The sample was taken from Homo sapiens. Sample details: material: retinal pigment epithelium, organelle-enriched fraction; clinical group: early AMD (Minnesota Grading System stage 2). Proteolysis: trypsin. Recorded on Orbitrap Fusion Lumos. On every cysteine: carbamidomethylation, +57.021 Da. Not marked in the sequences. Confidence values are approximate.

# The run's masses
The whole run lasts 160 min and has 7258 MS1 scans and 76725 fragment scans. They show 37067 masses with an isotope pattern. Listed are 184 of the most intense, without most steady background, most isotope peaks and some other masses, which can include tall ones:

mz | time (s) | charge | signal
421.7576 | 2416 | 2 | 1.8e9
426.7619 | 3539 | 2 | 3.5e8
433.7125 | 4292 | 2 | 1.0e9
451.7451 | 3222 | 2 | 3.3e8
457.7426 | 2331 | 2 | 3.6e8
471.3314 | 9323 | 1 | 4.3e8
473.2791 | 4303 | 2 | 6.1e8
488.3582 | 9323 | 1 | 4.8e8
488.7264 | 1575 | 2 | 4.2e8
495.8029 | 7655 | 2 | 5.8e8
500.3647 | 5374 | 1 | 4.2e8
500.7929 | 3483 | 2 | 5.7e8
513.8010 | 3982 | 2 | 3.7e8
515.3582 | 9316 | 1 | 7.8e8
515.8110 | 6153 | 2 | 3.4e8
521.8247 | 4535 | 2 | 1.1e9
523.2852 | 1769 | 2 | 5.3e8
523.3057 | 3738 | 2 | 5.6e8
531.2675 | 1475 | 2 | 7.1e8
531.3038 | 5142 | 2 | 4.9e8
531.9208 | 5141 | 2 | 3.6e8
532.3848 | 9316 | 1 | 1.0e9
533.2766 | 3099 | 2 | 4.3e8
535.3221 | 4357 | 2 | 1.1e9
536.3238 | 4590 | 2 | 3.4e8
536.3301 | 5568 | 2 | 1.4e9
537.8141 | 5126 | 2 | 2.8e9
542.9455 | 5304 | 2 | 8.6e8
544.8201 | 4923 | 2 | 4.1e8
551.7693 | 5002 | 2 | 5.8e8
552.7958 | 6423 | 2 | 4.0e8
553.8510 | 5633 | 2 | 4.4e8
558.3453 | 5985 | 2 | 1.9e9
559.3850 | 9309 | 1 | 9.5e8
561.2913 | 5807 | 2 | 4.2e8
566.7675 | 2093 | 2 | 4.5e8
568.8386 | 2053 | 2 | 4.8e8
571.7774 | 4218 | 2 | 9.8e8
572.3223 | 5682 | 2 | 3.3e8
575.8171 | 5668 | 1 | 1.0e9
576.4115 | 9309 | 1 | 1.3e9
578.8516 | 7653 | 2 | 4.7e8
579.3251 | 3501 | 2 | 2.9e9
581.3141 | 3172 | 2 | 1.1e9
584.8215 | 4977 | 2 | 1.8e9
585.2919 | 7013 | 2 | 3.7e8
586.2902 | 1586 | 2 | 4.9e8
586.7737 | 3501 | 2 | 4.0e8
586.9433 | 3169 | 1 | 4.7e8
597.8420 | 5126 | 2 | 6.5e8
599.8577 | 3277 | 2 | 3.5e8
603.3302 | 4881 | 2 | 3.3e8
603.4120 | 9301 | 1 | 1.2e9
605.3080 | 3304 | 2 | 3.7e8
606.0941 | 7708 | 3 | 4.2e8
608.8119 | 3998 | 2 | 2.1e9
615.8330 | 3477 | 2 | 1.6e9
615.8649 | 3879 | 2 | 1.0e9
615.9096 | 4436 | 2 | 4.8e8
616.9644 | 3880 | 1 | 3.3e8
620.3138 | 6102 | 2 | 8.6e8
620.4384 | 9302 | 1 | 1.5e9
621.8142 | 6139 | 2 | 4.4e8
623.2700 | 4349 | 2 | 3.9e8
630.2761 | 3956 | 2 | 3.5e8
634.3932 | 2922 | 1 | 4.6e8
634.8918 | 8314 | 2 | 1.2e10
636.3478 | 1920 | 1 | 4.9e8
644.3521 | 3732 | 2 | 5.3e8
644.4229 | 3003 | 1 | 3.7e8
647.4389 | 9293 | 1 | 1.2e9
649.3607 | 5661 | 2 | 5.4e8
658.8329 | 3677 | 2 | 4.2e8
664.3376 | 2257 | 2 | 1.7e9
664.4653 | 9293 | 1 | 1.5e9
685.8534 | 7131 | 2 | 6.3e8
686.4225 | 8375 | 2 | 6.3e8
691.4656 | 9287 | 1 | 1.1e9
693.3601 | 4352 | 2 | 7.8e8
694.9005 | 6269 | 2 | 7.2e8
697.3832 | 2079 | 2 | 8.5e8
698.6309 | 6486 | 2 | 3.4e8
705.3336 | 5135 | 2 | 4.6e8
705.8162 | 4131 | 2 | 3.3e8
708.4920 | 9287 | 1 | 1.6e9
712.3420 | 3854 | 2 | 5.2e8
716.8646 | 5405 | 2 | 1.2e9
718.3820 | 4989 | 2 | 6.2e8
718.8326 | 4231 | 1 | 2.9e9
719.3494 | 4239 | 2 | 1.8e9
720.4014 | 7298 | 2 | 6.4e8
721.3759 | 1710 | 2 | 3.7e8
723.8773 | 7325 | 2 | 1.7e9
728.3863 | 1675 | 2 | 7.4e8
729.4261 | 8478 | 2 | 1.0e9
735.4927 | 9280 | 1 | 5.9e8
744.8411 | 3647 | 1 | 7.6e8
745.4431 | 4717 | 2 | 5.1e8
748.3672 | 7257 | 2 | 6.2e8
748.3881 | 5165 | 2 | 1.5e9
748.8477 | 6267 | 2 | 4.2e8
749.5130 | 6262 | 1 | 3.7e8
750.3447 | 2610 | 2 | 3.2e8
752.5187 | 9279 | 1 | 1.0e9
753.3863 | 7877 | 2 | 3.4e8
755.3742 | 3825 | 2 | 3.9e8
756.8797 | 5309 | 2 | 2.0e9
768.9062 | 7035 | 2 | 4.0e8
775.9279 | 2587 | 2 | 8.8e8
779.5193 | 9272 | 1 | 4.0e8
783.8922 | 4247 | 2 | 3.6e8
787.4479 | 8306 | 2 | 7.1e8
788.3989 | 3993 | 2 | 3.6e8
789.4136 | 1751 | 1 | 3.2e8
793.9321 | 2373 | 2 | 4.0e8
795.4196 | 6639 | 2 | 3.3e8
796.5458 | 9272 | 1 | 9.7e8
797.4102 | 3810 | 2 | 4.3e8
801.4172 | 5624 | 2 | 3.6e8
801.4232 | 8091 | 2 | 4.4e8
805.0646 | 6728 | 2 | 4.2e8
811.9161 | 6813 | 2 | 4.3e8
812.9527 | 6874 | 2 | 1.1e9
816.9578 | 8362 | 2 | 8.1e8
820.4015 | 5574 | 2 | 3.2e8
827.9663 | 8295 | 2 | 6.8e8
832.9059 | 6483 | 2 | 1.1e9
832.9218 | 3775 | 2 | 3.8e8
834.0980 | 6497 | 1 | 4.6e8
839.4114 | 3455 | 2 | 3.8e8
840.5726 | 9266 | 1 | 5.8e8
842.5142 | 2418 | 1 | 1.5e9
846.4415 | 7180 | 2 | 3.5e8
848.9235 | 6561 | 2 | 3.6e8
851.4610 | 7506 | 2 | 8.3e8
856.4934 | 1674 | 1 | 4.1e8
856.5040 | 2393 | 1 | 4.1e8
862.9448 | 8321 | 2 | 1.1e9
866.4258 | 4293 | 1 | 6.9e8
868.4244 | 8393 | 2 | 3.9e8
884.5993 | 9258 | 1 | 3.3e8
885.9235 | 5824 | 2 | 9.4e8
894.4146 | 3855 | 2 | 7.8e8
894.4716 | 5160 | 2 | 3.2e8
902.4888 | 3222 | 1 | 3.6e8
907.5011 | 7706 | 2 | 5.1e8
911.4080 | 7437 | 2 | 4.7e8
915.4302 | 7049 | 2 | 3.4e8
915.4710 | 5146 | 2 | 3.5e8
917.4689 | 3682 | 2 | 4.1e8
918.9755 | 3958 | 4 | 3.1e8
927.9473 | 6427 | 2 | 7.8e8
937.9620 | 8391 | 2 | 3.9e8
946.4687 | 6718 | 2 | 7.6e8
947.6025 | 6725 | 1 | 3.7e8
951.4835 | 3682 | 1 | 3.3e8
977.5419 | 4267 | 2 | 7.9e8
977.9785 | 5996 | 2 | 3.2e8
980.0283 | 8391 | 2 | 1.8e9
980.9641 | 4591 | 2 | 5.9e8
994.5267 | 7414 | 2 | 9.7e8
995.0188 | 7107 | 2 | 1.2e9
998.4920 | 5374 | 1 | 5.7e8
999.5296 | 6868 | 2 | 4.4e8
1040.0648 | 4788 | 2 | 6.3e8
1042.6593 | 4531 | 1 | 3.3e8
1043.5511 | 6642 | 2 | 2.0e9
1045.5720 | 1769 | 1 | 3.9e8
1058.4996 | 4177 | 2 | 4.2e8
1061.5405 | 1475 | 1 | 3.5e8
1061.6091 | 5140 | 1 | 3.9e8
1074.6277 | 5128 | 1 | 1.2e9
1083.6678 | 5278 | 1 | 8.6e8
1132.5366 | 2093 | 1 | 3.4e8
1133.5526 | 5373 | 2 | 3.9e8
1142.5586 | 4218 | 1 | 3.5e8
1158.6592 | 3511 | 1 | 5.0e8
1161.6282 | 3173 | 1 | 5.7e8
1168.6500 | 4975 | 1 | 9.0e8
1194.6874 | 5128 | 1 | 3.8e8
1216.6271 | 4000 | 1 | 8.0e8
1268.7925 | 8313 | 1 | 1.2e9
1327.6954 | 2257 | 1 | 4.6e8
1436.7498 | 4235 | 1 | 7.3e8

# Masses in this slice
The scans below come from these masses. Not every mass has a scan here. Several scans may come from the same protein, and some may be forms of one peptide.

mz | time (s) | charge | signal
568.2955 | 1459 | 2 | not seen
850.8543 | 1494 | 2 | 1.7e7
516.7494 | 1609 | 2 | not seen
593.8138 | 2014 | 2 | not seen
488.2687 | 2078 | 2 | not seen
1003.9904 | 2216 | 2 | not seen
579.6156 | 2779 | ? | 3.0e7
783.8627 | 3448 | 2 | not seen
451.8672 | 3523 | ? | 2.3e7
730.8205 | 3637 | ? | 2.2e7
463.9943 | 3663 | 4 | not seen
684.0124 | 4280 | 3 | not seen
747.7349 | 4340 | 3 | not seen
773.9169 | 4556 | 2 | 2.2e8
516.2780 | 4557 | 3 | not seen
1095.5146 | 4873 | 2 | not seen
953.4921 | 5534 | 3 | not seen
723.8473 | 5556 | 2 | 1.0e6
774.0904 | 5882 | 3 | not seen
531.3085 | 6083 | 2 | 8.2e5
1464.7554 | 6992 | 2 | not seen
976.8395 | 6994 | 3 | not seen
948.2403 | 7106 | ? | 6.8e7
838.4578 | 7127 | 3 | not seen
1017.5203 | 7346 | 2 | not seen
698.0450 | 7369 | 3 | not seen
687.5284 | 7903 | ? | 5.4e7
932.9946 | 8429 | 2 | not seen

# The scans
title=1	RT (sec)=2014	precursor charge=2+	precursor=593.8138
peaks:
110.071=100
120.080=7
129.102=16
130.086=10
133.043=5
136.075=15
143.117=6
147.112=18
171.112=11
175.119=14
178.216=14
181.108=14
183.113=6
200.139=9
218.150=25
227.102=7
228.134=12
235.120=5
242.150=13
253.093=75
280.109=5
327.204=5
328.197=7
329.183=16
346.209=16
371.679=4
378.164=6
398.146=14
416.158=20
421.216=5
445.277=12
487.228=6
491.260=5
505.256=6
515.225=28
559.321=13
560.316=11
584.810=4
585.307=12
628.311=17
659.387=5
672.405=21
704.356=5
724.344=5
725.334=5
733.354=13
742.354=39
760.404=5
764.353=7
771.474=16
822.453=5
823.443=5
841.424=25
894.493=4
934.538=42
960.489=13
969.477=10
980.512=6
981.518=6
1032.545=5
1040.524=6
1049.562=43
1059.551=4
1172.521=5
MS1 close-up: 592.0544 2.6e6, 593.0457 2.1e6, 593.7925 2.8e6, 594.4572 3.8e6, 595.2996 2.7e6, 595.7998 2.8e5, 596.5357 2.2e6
Interpretation: HDYVLNVQAK [confident]
Source protein: Carbonic anhydrase 5B, mitochondrial (CA5B, Q9Y2D0)
Peak labels: imm(H) (110.071); y1-H2O (129.102); y1-NH3 (130.086); imm(Y) (136.075); y1 (147.112); y2-H2O (200.139); y2 (218.150); internal LN (228.134); b2 (253.093); internal VLN (327.204); y6-NH3++ (328.197); y3-NH3 (329.183); y3 (346.209); b6++ (371.679); internal DYV (378.164); b3-H2O (398.146); b3 (416.158); b7++ (421.216); y4 (445.277); a4 (487.228); b4 (515.225); y5 (559.321); parent-H2O++ (584.810); parent-NH3++ (585.307); b5 (628.311); y6 (672.405); b6-H2O (724.344); b6-NH3 (725.334); b6 (742.354); y7 (771.474); b7 (841.424); y8 (934.538); b8 (969.477); y9-NH3 (1032.545); b9 (1040.524); y9 (1049.562)

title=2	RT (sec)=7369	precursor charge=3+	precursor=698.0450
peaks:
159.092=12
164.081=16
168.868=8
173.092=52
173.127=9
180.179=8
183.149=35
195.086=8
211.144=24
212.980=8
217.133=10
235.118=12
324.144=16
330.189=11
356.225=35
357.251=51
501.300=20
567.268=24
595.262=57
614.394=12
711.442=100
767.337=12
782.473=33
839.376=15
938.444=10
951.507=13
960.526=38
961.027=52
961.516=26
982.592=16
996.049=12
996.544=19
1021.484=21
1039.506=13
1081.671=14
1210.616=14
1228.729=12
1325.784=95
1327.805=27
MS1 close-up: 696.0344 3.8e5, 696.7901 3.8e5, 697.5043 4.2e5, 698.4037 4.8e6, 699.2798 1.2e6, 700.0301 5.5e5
Interpretation: TAN[Deamidated]GVWHPFVTVAPLGSPLK [probable]
Source protein: von Willebrand factor A domain-containing protein 8 (VWA8, A3KMH1)
Peak labels: imm(W) (159.092); b2 (173.092); internal PL-CO (183.149); internal PL (211.144); internal HP (235.118); internal WH (324.144); y7++ (356.225); y3 (357.251); y5 (501.300); y6 (614.394); y7 (711.442); b7 (767.337); y8 (782.473); y18-H2O++ (951.507); y18++ (960.526); y18++ 13C (961.027); y10 (982.592); y19++ (996.049); y19++ 13C (996.544); y11 (1081.671); y12 (1228.729); y13 (1325.784)

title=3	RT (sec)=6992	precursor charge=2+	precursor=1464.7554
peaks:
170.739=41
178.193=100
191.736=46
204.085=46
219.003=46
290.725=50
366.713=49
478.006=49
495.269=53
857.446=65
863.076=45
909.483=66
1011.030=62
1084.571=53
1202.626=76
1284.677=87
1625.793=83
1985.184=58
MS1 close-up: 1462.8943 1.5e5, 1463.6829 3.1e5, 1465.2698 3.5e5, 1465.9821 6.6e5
Interpretation: GLGGLQPAQSPPLSPEDSLGAVGPASLEQR [possible]
Source protein: Reduced folate transporter (SLC19A1, P41440), if the peptide is right
Peak labels: y8 (857.446); b10 (909.483); y11 (1084.571); y13 (1284.677); y16 (1625.793)

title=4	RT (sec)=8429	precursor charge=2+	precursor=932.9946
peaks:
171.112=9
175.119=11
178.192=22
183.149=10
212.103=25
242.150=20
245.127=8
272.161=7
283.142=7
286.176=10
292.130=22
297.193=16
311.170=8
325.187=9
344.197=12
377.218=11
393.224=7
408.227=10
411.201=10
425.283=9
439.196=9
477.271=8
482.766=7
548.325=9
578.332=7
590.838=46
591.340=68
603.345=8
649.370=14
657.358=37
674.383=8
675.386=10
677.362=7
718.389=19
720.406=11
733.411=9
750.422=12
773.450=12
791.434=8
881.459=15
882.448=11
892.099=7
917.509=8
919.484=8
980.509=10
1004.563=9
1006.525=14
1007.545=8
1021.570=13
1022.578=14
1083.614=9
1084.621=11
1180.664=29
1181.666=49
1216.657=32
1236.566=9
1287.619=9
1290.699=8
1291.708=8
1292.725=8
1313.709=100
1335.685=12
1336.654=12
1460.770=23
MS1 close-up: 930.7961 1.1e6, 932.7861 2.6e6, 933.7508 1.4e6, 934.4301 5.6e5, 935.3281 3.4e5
Interpretation: IGAYFPPLSLEELRPY [confident]
Source protein: Lipase maturation factor 1 (LMF1, Q96S06)
Peak labels: b2 (171.112); b3 (242.150); internal GAY (292.130); internal GAYF (439.196); y4 (548.325); y11++ (657.358); y5 (677.362); y7 (919.484); y8 (1006.525); y10 (1216.657); y11 (1313.709); y12 (1460.770)

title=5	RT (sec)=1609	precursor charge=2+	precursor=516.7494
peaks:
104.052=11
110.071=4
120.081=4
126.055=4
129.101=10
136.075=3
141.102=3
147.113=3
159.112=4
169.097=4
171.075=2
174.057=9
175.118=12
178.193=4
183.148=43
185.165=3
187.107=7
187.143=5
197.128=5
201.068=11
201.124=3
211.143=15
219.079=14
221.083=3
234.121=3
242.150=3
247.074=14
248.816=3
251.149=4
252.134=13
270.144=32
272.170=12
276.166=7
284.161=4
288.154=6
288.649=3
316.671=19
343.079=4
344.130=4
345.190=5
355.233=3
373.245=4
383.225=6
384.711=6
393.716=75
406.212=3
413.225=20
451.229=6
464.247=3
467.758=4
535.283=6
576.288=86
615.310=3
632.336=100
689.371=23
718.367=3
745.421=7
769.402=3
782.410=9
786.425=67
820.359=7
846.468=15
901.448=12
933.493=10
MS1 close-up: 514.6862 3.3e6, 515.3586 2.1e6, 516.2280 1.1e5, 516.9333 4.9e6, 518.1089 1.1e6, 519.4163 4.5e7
Interpretation: MDPIYHTR [confident]
Source protein: Tyrosine-protein phosphatase non-receptor type 13 (PTPN13, Q12923)
Peak labels: imm(M) (104.052); imm(H) (110.071); imm(Y) (136.075); y1 (175.118); internal PI-CO (183.148); internal PI (211.143); a2 (219.079); b2 (247.074); y2 (276.166); y4++ (288.649); b3 (344.130); y5++ (345.190); y6-H2O++ (384.711); y6++ (393.716); y3 (413.225); y7++ (451.229); y4 (576.288); y5 (689.371); y6-NH3 (769.402); y6 (786.425); y7 (901.448)
Probable co-eluting peptide: VSTLPATSTR/2 at m/z 516.79, with b2 (187.107); b3 (288.154); y4 (464.247); y5 (535.283); y6 (632.336); y7 (745.421); y8 (846.468); y9 (933.493)

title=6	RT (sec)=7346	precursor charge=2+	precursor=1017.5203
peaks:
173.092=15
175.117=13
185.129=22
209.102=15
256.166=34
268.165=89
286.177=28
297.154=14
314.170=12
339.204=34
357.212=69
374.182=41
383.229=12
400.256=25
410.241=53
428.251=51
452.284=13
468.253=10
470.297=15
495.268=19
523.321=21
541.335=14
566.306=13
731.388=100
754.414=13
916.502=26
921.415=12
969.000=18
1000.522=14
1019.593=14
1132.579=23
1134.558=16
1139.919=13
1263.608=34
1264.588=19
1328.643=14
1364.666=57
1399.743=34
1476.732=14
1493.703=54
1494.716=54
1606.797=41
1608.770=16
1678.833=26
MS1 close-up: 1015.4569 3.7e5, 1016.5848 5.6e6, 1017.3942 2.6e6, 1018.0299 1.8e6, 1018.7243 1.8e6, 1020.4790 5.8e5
Interpretation: ATLAALETMDTGKPFLHAF [confident]
Source protein: Retinaldehyde dehydrogenase 3 (ALDH1A3, P47895)
Peak labels: b2 (173.092); internal LA (185.129); internal HA (209.102); internal LAA (256.166); b3-H2O (268.165); b3 (286.177); internal ALE (314.170); b4-H2O (339.204); b4 (357.212); y3 (374.182); a5 (400.256); b5-H2O (410.241); b5 (428.251); internal PFLH (495.268); b6-H2O (523.321); b6 (541.335); internal PFLHA (566.306); y6 (731.388); y8 (916.502); y9-NH3 (1000.522); y10 (1132.579); y11 (1263.608); y12 (1364.666); y13 (1493.703); y13 13C (1494.716); y14 (1606.797)

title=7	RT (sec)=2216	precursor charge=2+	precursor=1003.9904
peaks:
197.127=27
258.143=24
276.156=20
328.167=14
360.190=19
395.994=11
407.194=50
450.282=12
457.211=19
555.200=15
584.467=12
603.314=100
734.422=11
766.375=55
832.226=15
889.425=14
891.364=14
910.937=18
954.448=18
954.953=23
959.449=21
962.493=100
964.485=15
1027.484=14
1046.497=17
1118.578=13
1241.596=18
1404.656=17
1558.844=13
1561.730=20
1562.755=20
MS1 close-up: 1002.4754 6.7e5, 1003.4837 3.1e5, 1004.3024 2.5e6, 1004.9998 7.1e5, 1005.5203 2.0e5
Interpretation: VSGTTSN[Ammonia-loss]GETKPVYPVMEK [unlikely]
Source protein: Sodium- and chloride-dependent GABA transporter 2 (SLC6A13, Q9NSD5), if the peptide is right
Peak labels: internal PV (197.127); y2-H2O (258.143); y2 (276.156); internal PVM (328.167); internal PVY (360.190); y3 (407.194); internal PVME (457.211); y5 (603.314); y6 (766.375); y17++ (910.937); y18++ (954.448); y18++ 13C (954.953); y8 (962.493); b13 (1241.596); b14 (1404.656)

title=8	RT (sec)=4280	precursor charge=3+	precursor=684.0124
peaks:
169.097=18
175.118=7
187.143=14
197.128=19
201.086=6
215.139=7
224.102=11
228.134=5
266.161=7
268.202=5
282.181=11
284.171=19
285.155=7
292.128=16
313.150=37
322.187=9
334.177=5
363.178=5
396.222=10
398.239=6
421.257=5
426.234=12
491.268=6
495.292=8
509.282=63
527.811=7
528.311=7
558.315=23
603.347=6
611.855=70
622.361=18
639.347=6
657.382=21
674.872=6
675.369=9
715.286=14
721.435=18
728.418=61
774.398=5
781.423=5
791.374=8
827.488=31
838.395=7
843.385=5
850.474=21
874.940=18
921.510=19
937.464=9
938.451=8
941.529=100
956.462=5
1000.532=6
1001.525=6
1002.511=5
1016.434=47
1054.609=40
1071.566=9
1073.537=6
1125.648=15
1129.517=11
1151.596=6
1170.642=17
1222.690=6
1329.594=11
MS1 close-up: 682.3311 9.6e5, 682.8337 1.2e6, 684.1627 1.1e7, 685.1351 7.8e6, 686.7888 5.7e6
Interpretation: [Acetyl]-MKPGATGESDLAEVLPQHK [probable]
Source protein: Acyl-CoA dehydrogenase family member 11 (ACAD11, Q709F0)
Peak labels: y2-H2O (266.161); y2 (284.171); internal PQH (363.178); y4-H2O (491.268); y4 (509.282); y5 (622.361); y6 (721.435); y7 (850.474); y17++ (874.940); y8 (921.510); b10 (1016.434); b11 (1129.517); b13 (1329.594)
Probable co-eluting peptide: GSPAINVAVHVFR/2 at m/z 683.88, with y1 (175.118); b4 (313.150); y2 (322.187); y3 (421.257); b5 (426.234); y4 (558.315); b7 (639.347); y5 (657.382); y6 (728.418); y7 (827.488); y8 (941.529); y9 (1054.609); y10 (1125.648)

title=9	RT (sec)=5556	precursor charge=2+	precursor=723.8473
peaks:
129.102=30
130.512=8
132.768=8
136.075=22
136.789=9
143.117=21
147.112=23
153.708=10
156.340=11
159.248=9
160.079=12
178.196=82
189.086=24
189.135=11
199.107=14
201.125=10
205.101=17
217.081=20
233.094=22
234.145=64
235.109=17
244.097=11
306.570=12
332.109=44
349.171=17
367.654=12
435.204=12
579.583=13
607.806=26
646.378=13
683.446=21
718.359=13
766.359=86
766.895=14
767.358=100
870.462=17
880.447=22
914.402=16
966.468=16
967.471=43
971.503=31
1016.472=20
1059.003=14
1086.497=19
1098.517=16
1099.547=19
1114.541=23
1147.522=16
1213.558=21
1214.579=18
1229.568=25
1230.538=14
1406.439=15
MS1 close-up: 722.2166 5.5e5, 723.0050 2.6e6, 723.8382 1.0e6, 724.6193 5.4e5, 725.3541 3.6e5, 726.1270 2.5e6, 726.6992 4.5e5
Interpretation: MTDQTSHLALDSK [confident]
Source protein: Integrin beta-8 (ITGB8, P26012)
Peak labels: y1-H2O (129.102); y1 (147.112); a2 (205.101); b2 (233.094); y2 (234.145); y3 (349.171); y11++ (607.806); y6 (646.378); y8 (870.462); b8 (914.402); y9 (971.503); b10 (1098.517); b11 (1213.558); y11 (1214.579)

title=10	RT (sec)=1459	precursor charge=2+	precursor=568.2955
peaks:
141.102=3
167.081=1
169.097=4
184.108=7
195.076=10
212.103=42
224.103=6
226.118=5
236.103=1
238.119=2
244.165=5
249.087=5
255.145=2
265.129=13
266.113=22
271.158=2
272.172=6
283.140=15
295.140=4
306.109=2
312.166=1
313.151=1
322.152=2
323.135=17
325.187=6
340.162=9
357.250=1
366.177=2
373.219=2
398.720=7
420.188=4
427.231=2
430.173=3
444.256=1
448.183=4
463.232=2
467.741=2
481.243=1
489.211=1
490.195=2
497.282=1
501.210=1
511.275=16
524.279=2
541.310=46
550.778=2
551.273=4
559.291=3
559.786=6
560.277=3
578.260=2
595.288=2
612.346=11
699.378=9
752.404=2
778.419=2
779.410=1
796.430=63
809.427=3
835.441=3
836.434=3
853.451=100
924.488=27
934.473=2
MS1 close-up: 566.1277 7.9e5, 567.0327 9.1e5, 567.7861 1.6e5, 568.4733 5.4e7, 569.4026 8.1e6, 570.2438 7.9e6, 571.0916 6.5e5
Interpretation: NPAGPSAPATPR [confident]
Source protein: Sodium- and chloride-dependent GABA transporter 2 (SLC6A13, Q9NSD5)
Peak labels: internal PA-CO (141.102); internal PA (169.097); a2 (184.108); b2-NH3 (195.076); b2 (212.103); internal PAG (226.118); a3 (255.145); b3-H2O (265.129); b3-NH3 (266.113); y2 (272.172); b3 (283.140); a4 (312.166); internal AGPS (313.151); b4-H2O (322.152); b4-NH3 (323.135); b4 (340.162); y3 (373.219); y8++ (398.720); b5-NH3 (420.188); y9++ (427.231); y4 (444.256); internal PAGPSA (481.243); y11++ (511.275); y5-NH3 (524.279); y5 (541.310); parent-H2O++ (559.291); parent-NH3++ (559.786); b7-NH3 (578.260); b7 (595.288); y6 (612.346); y7 (699.378); y8-H2O (778.419); y8-NH3 (779.410); y8 (796.430); y9-H2O (835.441); y9-NH3 (836.434); y9 (853.451); y10 (924.488)

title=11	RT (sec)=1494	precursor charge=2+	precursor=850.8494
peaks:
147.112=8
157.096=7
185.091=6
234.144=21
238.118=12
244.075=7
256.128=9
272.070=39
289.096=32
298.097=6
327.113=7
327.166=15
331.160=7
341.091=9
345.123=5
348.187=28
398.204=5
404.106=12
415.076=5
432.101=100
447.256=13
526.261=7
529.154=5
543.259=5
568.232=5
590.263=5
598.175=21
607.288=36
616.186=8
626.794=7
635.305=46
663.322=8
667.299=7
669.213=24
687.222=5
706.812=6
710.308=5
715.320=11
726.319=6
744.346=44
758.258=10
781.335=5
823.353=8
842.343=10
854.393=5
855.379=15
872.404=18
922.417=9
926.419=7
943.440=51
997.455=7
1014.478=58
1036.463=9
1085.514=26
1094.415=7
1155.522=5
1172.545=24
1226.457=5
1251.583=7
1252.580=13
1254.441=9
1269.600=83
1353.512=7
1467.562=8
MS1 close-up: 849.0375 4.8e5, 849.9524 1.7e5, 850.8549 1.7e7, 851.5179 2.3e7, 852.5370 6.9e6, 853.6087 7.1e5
Interpretation: CQ[Ammonia-loss]CPSAAAQHCVNSK [probable]
Source protein: Integrin beta-8 (ITGB8, P26012)
Peak labels: y1 (147.112); internal PS-CO (157.096); internal PS (185.091); y2 (234.144); internal PSA-H2O (238.118); a2 (244.075); internal PSA (256.128); b2 (272.070); internal HC (298.097); internal CPS-H2O (327.113); internal PSAA (327.166); y3-NH3 (331.160); internal CPS (345.123); y3 (348.187); internal PSAAA (398.204); a3 (404.106); b3-NH3 (415.076); b3 (432.101); y4 (447.256); internal PSAAAQ (526.261); b4 (529.154); y10++ (543.259); y5-NH3 (590.263); b5-H2O (598.175); y5 (607.288); b5 (616.186); y12-NH3++ (626.794); y12++ (635.305); b6-H2O (669.213); b6 (687.222); y13-NH3++ (706.812); y13++ (715.320); y6 (744.346); b7 (758.258); parent-NH3++ (842.343); y7-H2O (854.393); y7-NH3 (855.379); y7 (872.404); y8-NH3 (926.419); y8 (943.440); y9-NH3 (997.455); y9 (1014.478); y10 (1085.514); b10 (1094.415); y11-NH3 (1155.522); y11 (1172.545); y12-H2O (1251.583); y12-NH3 (1252.580); b11 (1254.441); y12 (1269.600); b12 (1353.512); b13 (1467.562)

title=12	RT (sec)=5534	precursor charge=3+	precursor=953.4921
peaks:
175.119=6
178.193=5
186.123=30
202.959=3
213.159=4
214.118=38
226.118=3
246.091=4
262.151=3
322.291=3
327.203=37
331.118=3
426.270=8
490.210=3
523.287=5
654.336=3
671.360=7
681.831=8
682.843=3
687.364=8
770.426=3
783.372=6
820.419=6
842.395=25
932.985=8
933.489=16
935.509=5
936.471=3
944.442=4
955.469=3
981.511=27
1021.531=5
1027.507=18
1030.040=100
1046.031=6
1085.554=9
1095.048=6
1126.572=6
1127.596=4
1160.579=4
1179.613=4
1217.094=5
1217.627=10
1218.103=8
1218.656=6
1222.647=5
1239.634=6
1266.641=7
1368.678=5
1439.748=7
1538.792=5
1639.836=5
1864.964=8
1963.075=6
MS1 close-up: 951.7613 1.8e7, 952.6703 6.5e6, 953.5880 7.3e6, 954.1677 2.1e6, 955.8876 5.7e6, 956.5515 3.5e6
Interpretation: NVIVNMEPPPQTVAELVGKPSHQMSR [confident]
Source protein: Tyrosine-protein phosphatase non-receptor type 13 (PTPN13, Q12923)
Peak labels: y1 (175.119); a2 (186.123); internal VI (213.159); b2 (214.118); internal PQ (226.118); internal NM (246.091); y2 (262.151); b3 (327.203); b4 (426.270); b5-NH3 (523.287); b6-NH3 (654.336); b6 (671.360); b7-NH3 (783.372); y15++ (820.419); y7 (842.395); y17++ (932.985); y17++ 13C (933.489); y18++ (981.511); y19-NH3++ (1021.531); y9 (1027.507); y19++ (1030.040); y20-H2O++ (1085.554); y10 (1126.572); y22++ (1217.094); y11-NH3 (1222.647); y23++ (1266.641); y12 (1368.678); y13 (1439.748); y14 (1538.792); y15 (1639.836); y17 (1864.964)

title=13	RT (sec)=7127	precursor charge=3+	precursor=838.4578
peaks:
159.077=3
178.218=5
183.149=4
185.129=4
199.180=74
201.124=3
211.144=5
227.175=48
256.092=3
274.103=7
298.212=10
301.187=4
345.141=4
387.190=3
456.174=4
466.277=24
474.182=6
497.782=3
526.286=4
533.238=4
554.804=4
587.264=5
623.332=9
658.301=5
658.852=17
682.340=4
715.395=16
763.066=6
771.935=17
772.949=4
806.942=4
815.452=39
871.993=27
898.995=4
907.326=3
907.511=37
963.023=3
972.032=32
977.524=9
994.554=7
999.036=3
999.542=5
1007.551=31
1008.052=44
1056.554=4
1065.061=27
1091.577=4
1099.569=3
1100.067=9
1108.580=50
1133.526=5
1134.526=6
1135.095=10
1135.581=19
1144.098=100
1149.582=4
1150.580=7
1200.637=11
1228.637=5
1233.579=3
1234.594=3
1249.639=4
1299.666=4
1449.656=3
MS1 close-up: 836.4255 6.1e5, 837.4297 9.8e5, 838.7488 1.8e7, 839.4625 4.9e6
Interpretation: LLASDAEALSLLAHNPFAGRPPPR [confident]
Source protein: Lipase maturation factor 1 (LMF1, Q96S06)
Peak labels: internal AS (159.077); internal LA (185.129); a2 (199.180); internal LS (201.124); b2 (227.175); internal ASD-H2O (256.092); internal ASD (274.103); b3 (298.212); internal ASDA (345.141); y4 (466.277); y9++ (497.782); y10++ (554.804); y11++ (623.332); y12++ (658.852); b7-H2O (682.340); y13++ (715.395); y22+++ (763.066); y14++ (771.935); y15-NH3++ (806.942); y15++ (815.452); y16++ (871.993); y17-NH3++ (898.995); y17++ (907.511); y18-H2O++ (963.023); y18++ (972.032); y9-NH3 (977.524); y9 (994.554); y19-NH3++ (999.036); y19-NH3++ 13C (999.542); y19++ (1007.551); y19++ 13C (1008.052); y20-NH3++ (1056.554); y20++ (1065.061); y10-NH3 (1091.577); y21-H2O++ (1099.569); y21-NH3++ (1100.067); y22-H2O++ (1135.095); y22-NH3++ (1135.581); y22++ (1144.098); y23++ (1200.637); y11-NH3 (1228.637); y12-NH3 (1299.666)

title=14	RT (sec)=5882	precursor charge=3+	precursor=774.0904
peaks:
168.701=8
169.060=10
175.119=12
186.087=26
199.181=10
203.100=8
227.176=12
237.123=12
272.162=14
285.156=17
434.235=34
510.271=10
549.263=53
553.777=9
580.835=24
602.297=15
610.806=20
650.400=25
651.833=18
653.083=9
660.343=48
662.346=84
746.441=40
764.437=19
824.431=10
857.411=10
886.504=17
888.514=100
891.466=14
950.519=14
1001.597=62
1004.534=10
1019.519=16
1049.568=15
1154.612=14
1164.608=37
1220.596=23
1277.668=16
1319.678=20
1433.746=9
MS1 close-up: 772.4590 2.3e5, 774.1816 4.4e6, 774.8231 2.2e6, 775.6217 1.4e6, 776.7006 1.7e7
Interpretation: GQVVLHEQQSNVILLLDTTGR [confident]
Source protein: von Willebrand factor A domain-containing protein 8 (VWA8, A3KMH1)
Peak labels: b2-NH3 (169.060); y1 (175.119); b2 (186.087); internal IL-CO (199.181); internal TT (203.100); internal IL (227.176); b3 (285.156); y4 (434.235); b9++ (510.271); y5 (549.263); b10++ (553.777); b11-NH3++ (602.297); b11++ (610.806); b12-NH3++ (651.833); b12++ (660.343); y6 (662.346); b16++ (886.504); y8 (888.514); b8 (891.466); y9 (1001.597); b9 (1019.519); b11 (1220.596); b12 (1319.678)

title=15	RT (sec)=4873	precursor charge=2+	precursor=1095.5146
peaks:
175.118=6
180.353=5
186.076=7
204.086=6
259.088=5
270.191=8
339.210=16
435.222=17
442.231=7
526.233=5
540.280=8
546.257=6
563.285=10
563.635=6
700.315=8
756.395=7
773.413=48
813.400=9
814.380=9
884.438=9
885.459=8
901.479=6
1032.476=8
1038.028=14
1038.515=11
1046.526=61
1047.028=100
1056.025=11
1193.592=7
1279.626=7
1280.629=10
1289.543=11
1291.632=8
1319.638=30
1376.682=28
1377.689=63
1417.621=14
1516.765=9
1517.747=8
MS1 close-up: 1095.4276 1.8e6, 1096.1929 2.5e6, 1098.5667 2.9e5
Interpretation: RLS[Phospho]CSELSLYQPLQNSSK [possible]; alternatively RLSCSELS[Phospho]LYQPLQNSSK [unlikely]; alternatively RLSCS[Phospho]ELSLYQPLQNSSK [unlikely]
The doubt is over which residue is modified.
Source protein: Tyrosine-protein phosphatase non-receptor type 13 (PTPN13, Q12923)
Peak labels for the leading candidate: b2 (270.191); b3-H3PO4 (339.210); y4 (435.222); internal PLQNS (540.280); y5-NH3 (546.257); y5 (563.285); b11-H2O++ (700.315); y7-NH3 (756.395); y7 (773.413); b13++ (814.380); y8-NH3 (884.438); y8 (901.479); parent-H3PO4++ (1046.526); parent-H3PO4++ 13C (1047.028); b10 (1289.543); b11-H3PO4 (1319.638); b11 (1417.621)

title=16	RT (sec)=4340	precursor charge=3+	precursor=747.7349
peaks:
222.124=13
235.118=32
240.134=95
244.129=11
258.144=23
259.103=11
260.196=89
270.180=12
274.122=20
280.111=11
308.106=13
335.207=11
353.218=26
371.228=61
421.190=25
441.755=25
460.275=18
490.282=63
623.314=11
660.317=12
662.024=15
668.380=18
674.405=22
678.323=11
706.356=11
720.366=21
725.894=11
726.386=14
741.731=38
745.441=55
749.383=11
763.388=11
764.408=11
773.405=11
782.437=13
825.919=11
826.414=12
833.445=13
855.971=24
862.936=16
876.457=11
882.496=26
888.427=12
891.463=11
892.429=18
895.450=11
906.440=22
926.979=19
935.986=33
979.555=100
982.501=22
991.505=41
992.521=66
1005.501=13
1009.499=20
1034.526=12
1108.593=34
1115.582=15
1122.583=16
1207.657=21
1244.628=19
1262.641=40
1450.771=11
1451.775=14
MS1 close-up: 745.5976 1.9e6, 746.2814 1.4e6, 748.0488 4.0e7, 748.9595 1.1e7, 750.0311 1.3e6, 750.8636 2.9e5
Interpretation: EKLCFLDKVEPHATIAEIK [confident]
Source protein: Very-long-chain enoyl-CoA reductase (TECR, Q9NZ01)
Peak labels: internal PH (235.118); b2-H2O (240.134); internal DK (244.129); b2 (258.144); y2 (260.196); internal LC (274.122); internal CF-CO (280.111); internal CF (308.106); b3-H2O (353.218); b3 (371.228); internal LCF (421.190); y8++ (441.755); y4 (460.275); y9++ (490.282); b10-NH3++ (623.314); b5-H2O (660.317); y17+++ (662.024); y12++ (668.380); y6 (674.405); b5 (678.323); y13++ (725.894); parent-H2O+++ (741.731); y7 (745.441); b6-H2O (773.405); y14++ (782.437); b14-H2O++ (825.919); b14-NH3++ (826.414); y15++ (855.971); y8 (882.496); b7-H2O (888.427); b15++ (891.463); b7 (906.440); b16++ (926.979); y16++ (935.986); y9 (979.555); b17-H2O++ (982.501); b17++ (991.505); y17++ (992.521); b8 (1034.526); y10 (1108.593); b9-H2O (1115.582); y11 (1207.657); b10-H2O (1244.628); b10 (1262.641); y13 (1450.771); y13 13C (1451.775)
Probable co-eluting peptide: SGNIINMSSVASSVK/2 at m/z 747.38, with b3 (259.103); y8 (764.408); y9 (895.450); y10 (1009.499); y11 (1122.583)

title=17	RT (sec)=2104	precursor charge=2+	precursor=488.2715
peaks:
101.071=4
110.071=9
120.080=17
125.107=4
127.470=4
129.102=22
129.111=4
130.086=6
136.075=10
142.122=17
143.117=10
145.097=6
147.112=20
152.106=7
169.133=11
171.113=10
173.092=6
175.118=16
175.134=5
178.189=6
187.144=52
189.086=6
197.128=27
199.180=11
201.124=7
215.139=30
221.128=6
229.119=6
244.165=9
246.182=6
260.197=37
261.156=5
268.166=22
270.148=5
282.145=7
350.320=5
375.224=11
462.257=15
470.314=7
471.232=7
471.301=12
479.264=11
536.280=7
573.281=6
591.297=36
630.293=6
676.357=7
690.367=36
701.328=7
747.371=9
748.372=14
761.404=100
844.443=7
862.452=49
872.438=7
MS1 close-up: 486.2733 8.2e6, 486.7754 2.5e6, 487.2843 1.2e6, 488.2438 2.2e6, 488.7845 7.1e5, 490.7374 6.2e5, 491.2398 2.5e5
Interpretation: LTAVESDLK [confident]
Source protein: Collectin-12 (COLEC12, Q5KU26)
Peak labels: y1-H2O (129.102); y1-NH3 (130.086); internal AV-CO (143.117); internal TA-CO (145.097); y1 (147.112); internal AV (171.113); internal TA (173.092); a2 (187.144); b2-H2O (197.128); internal VE-CO (201.124); b2 (215.139); internal VE (229.119); y2 (260.197); b3-H2O (268.166); y3 (375.224); y4 (462.257); parent-H2O++ (479.264); y5 (591.297); y6 (690.367); y7 (761.404); y8-H2O (844.443); y8 (862.452)

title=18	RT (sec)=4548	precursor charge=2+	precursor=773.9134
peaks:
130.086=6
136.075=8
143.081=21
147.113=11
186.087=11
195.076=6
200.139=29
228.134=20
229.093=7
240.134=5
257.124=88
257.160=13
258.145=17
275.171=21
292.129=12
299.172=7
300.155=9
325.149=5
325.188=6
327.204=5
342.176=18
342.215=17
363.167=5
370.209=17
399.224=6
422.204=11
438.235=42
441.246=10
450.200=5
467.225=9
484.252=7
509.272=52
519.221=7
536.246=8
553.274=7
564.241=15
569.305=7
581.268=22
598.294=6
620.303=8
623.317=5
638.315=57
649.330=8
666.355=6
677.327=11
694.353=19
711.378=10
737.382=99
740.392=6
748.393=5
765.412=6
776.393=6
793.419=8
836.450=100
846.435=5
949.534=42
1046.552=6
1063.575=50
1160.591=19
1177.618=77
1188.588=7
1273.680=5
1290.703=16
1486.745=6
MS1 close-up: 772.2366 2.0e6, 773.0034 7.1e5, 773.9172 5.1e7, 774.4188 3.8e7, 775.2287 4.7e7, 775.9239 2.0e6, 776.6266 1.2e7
Interpretation: AANLNNLVVEAYQK [confident]
Source protein: Integrin beta-8 (ITGB8, P26012)
Peak labels: y1-NH3 (130.086); imm(Y) (136.075); b2 (143.081); y1 (147.113); internal AN (186.087); internal NL-CO (200.139); internal NL (228.134); internal NN (229.093); b3 (257.124); y2-H2O (257.160); y2-NH3 (258.145); y2 (275.171); internal YQ (292.129); internal ANL (299.172); internal VEA (300.155); internal NLV (327.204); internal NLN (342.176); a4 (342.215); internal AYQ (363.167); b4 (370.209); internal VVEA (399.224); y3 (438.235); internal NNLV (441.246); b5-NH3 (467.225); b5 (484.252); y4 (509.272); b6-NH3 (581.268); b6 (598.294); y5-H2O (620.303); y5 (638.315); b7-NH3 (694.353); b7 (711.378); y6 (737.382); b8-NH3 (793.419); y7 (836.450); y8 (949.534); y9-NH3 (1046.552); y9 (1063.575); y10-NH3 (1160.591); y10 (1177.618); y11-NH3 (1273.680); y11 (1290.703)

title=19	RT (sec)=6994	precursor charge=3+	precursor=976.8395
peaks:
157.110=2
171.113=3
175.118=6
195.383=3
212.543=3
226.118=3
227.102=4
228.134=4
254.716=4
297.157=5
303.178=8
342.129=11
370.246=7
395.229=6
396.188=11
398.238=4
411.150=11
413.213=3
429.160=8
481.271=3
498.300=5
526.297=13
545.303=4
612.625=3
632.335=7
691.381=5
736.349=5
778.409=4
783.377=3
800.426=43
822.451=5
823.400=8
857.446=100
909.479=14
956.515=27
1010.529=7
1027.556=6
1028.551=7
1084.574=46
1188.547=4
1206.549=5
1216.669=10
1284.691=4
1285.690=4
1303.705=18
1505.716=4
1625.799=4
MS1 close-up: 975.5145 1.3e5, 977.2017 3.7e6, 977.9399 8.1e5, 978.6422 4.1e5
Interpretation: GLGGLQPAQSPPLSPEDSLGAVGPASLEQR [confident]
Source protein: Reduced folate transporter (SLC19A1, P41440)
Peak labels: y1-H2O (157.110); b2 (171.113); y1 (175.118); internal QP (226.118); internal PE (227.102); b3 (228.134); internal QPA (297.157); y2 (303.178); internal PED (342.129); a5 (370.246); internal SPPL (395.229); b5 (398.238); internal SPED (429.160); a6 (498.300); b6 (526.297); y4 (545.303); y5 (632.335); y7 (800.426); b9 (822.451); y8 (857.446); b10 (909.479); y9 (956.515); y20++ (1010.529); y10 (1027.556); y10 13C (1028.551); y11 (1084.574); b13 (1216.669); y13 (1284.691); b14-H2O (1285.690); b14 (1303.705); y16 (1625.799)

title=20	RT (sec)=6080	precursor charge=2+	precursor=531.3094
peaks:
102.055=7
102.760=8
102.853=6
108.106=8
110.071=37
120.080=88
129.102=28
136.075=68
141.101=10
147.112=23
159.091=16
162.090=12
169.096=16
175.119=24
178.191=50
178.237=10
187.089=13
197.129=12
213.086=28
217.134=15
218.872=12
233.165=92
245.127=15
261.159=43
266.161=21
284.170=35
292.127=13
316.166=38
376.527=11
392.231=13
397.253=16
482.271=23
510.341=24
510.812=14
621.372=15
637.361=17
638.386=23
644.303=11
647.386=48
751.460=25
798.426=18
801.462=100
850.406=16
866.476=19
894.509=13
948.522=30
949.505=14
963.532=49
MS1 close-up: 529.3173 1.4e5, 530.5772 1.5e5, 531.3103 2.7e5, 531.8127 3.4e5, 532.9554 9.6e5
Interpretation: LFYQLLHK [confident]
Source protein: 2-hydroxyacyl-CoA lyase 2 (ILVBL, A1L0T0)
Peak labels: imm(H) (110.071); imm(F) (120.080); y1-H2O (129.102); imm(Y) (136.075); y1 (147.112); a2 (233.165); b2 (261.159); y2-H2O (266.161); y2 (284.170); internal YQ (292.127); y3 (397.253); y4 (510.341); y5-NH3 (621.372); y5 (638.386); y6 (801.462); y7 (948.522)

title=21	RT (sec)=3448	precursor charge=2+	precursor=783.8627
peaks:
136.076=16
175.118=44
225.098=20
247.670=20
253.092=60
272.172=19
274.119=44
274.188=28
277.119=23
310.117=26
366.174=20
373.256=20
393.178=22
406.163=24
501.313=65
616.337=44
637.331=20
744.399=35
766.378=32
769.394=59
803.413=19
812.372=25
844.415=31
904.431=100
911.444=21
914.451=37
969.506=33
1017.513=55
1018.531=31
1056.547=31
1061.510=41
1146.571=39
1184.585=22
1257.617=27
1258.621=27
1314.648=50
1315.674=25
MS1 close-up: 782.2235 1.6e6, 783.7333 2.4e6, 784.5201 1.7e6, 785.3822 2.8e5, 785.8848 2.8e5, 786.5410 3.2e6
Interpretation: GSFEELCQN[Deamidated]QVVR [confident]
Source protein: Long-chain-fatty-acid--CoA ligase 5 (ACSL5, Q9ULC5)
Peak labels: y1 (175.118); b3-H2O (274.119); y2 (274.188); y3 (373.256); internal FEE (406.163); y4 (501.313); y5 (616.337); y6 (744.399); y7 (904.431); y8 (1017.513); y9 (1146.571)

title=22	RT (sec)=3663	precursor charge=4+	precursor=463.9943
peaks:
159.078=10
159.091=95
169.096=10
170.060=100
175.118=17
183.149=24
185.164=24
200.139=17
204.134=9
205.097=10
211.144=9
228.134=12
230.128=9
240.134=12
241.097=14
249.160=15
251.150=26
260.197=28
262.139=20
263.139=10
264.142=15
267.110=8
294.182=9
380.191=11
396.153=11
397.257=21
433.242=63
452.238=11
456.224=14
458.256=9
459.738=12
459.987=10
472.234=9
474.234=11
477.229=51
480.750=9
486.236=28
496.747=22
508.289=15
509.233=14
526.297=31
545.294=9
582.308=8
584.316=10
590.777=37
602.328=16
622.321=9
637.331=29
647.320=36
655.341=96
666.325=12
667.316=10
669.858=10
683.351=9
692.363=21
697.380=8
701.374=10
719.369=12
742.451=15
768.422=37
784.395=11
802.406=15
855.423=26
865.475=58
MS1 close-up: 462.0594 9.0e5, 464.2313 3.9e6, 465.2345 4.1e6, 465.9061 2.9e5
Interpretation: WAEKPAFGTPLEEHLK [confident]
Source protein: Rho GTPase-activating protein 17 (ARHGAP17, Q68EM7)
Peak labels: internal GT (159.078); imm(W) (159.091); internal PA (169.096); internal PL-CO (183.149); internal FG (205.097); internal PL (211.144); a2 (230.128); internal HL (251.150); y2 (260.197); internal EH (267.110); internal EHL (380.191); internal EEH (396.153); y3 (397.257); y7++ (433.242); parent-NH3++++ (459.738); parent-NH3++++ 13C (459.987); internal PAFGT (474.234); b9-NH3++ (486.236); y4-H2O (508.289); internal LEEH (509.233); y4 (526.297); y5-H2O (637.331); y5 (655.341); b6-NH3 (666.325); y12++ (669.858); b6 (683.351); internal PLEEHL (719.369); y6 (768.422); y7 (865.475)

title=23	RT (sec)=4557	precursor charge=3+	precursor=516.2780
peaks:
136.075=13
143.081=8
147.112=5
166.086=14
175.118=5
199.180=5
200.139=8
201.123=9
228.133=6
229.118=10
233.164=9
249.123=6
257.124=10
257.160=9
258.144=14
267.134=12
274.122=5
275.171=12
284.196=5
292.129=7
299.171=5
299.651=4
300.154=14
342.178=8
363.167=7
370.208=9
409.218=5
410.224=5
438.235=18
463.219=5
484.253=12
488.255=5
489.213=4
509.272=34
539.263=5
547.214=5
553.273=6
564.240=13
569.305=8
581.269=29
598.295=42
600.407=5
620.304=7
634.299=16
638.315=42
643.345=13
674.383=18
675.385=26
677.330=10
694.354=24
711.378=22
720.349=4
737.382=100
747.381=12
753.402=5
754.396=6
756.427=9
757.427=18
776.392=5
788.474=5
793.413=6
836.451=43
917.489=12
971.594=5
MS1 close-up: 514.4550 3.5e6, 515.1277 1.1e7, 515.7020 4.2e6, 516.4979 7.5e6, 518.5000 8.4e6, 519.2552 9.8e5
The same neutral mass as scan 18, at another charge and at about the same time. Shared peaks include that scan's b7, y1, y2, y3, y4, y5, y6 and y7.
Interpretation: AANLNNLVVEAYQK [confident]
Source protein: Integrin beta-8 (ITGB8, P26012)
Peak labels: imm(Y) (136.075); b2 (143.081); y1 (147.112); internal NL-CO (200.139); internal VE-CO (201.123); internal NL (228.133); internal VE (229.118); b3 (257.124); y2-H2O (257.160); y2-NH3 (258.144); y2 (275.171); internal YQ (292.129); internal ANL (299.171); internal VEA (300.154); internal NLN (342.178); internal AYQ (363.167); b4 (370.208); y3 (438.235); internal VEAY (463.219); b5 (484.253); y4 (509.272); b6-NH3 (581.269); b6 (598.295); y5-H2O (620.304); y5 (638.315); b7-NH3 (694.354); b7 (711.378); y6-NH3 (720.349); y6 (737.382); b8-NH3 (793.413); y7 (836.451)
Probable co-eluting peptide: IGLINDMVR/2 at m/z 515.79, with y1 (175.118); b3 (284.196); y5 (634.299); y6 (747.381); y8 (917.489)

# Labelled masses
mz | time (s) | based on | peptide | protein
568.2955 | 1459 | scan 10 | NPAGPSAPATPR | SLC6A13
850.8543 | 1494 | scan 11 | CQ[Ammonia-loss]CPSAAAQHCVNSK | ITGB8
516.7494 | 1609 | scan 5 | MDPIYHTR | PTPN13
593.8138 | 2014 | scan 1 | HDYVLNVQAK | CA5B
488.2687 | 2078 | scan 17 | LTAVESDLK | COLEC12
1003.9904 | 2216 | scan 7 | VSGTTSN[Ammonia-loss]GETKPVYPVMEK (only a guess) | SLC6A13, if the peptide is right
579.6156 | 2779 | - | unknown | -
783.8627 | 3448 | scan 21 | GSFEELCQN[Deamidated]QVVR | ACSL5
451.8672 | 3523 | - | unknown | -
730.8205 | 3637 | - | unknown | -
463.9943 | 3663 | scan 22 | WAEKPAFGTPLEEHLK | ARHGAP17
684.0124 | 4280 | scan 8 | [Acetyl]-MKPGATGESDLAEVLPQHK | ACAD11
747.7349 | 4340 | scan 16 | EKLCFLDKVEPHATIAEIK | TECR
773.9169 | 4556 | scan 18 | AANLNNLVVEAYQK | ITGB8
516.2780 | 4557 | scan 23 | AANLNNLVVEAYQK | ITGB8
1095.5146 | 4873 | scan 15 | RLS[Phospho]CSELSLYQPLQNSSK (site uncertain) | PTPN13
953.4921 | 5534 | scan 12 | NVIVNMEPPPQTVAELVGKPSHQMSR | PTPN13
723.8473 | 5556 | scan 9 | MTDQTSHLALDSK | ITGB8
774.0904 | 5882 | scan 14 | GQVVLHEQQSNVILLLDTTGR | VWA8
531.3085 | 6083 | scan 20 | LFYQLLHK | ILVBL
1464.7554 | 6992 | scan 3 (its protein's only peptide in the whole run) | GLGGLQPAQSPPLSPEDSLGAVGPASLEQR (uncertain) | SLC19A1, if the peptide is right (rests on one peptide)
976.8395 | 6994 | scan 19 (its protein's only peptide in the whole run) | GLGGLQPAQSPPLSPEDSLGAVGPASLEQR | SLC19A1 (rests on one peptide)
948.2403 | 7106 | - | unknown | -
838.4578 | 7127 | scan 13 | LLASDAEALSLLAHNPFAGRPPPR | LMF1
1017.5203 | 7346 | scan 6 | ATLAALETMDTGKPFLHAF | ALDH1A3
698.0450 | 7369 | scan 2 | TAN[Deamidated]GVWHPFVTVAPLGSPLK | VWA8
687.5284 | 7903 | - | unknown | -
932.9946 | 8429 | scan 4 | IGAYFPPLSLEELRPY | LMF1

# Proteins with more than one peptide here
- Scans 2 and 14: 2 peptides of von Willebrand factor A domain-containing protein 8 (VWA8, A3KMH1). These scans cover residues 1160-1200 of its 1905 residues.
- Scans 4 and 13: 2 peptides of Lipase maturation factor 1 (LMF1, Q96S06). These scans cover residues 487-510 and 540-555 of its 567 residues.
- Scans 5, 12 and 15: 3 peptides of Tyrosine-protein phosphatase non-receptor type 13 (PTPN13, Q12923). These scans cover residues 359-366, 934-951 and 984-1009 of its 2485 residues.
- Scans 9, 11, 18 and 23: 3 peptides of Integrin beta-8 (ITGB8, P26012). These scans cover residues 283-295, 370-383 and 583-597 of its 769 residues.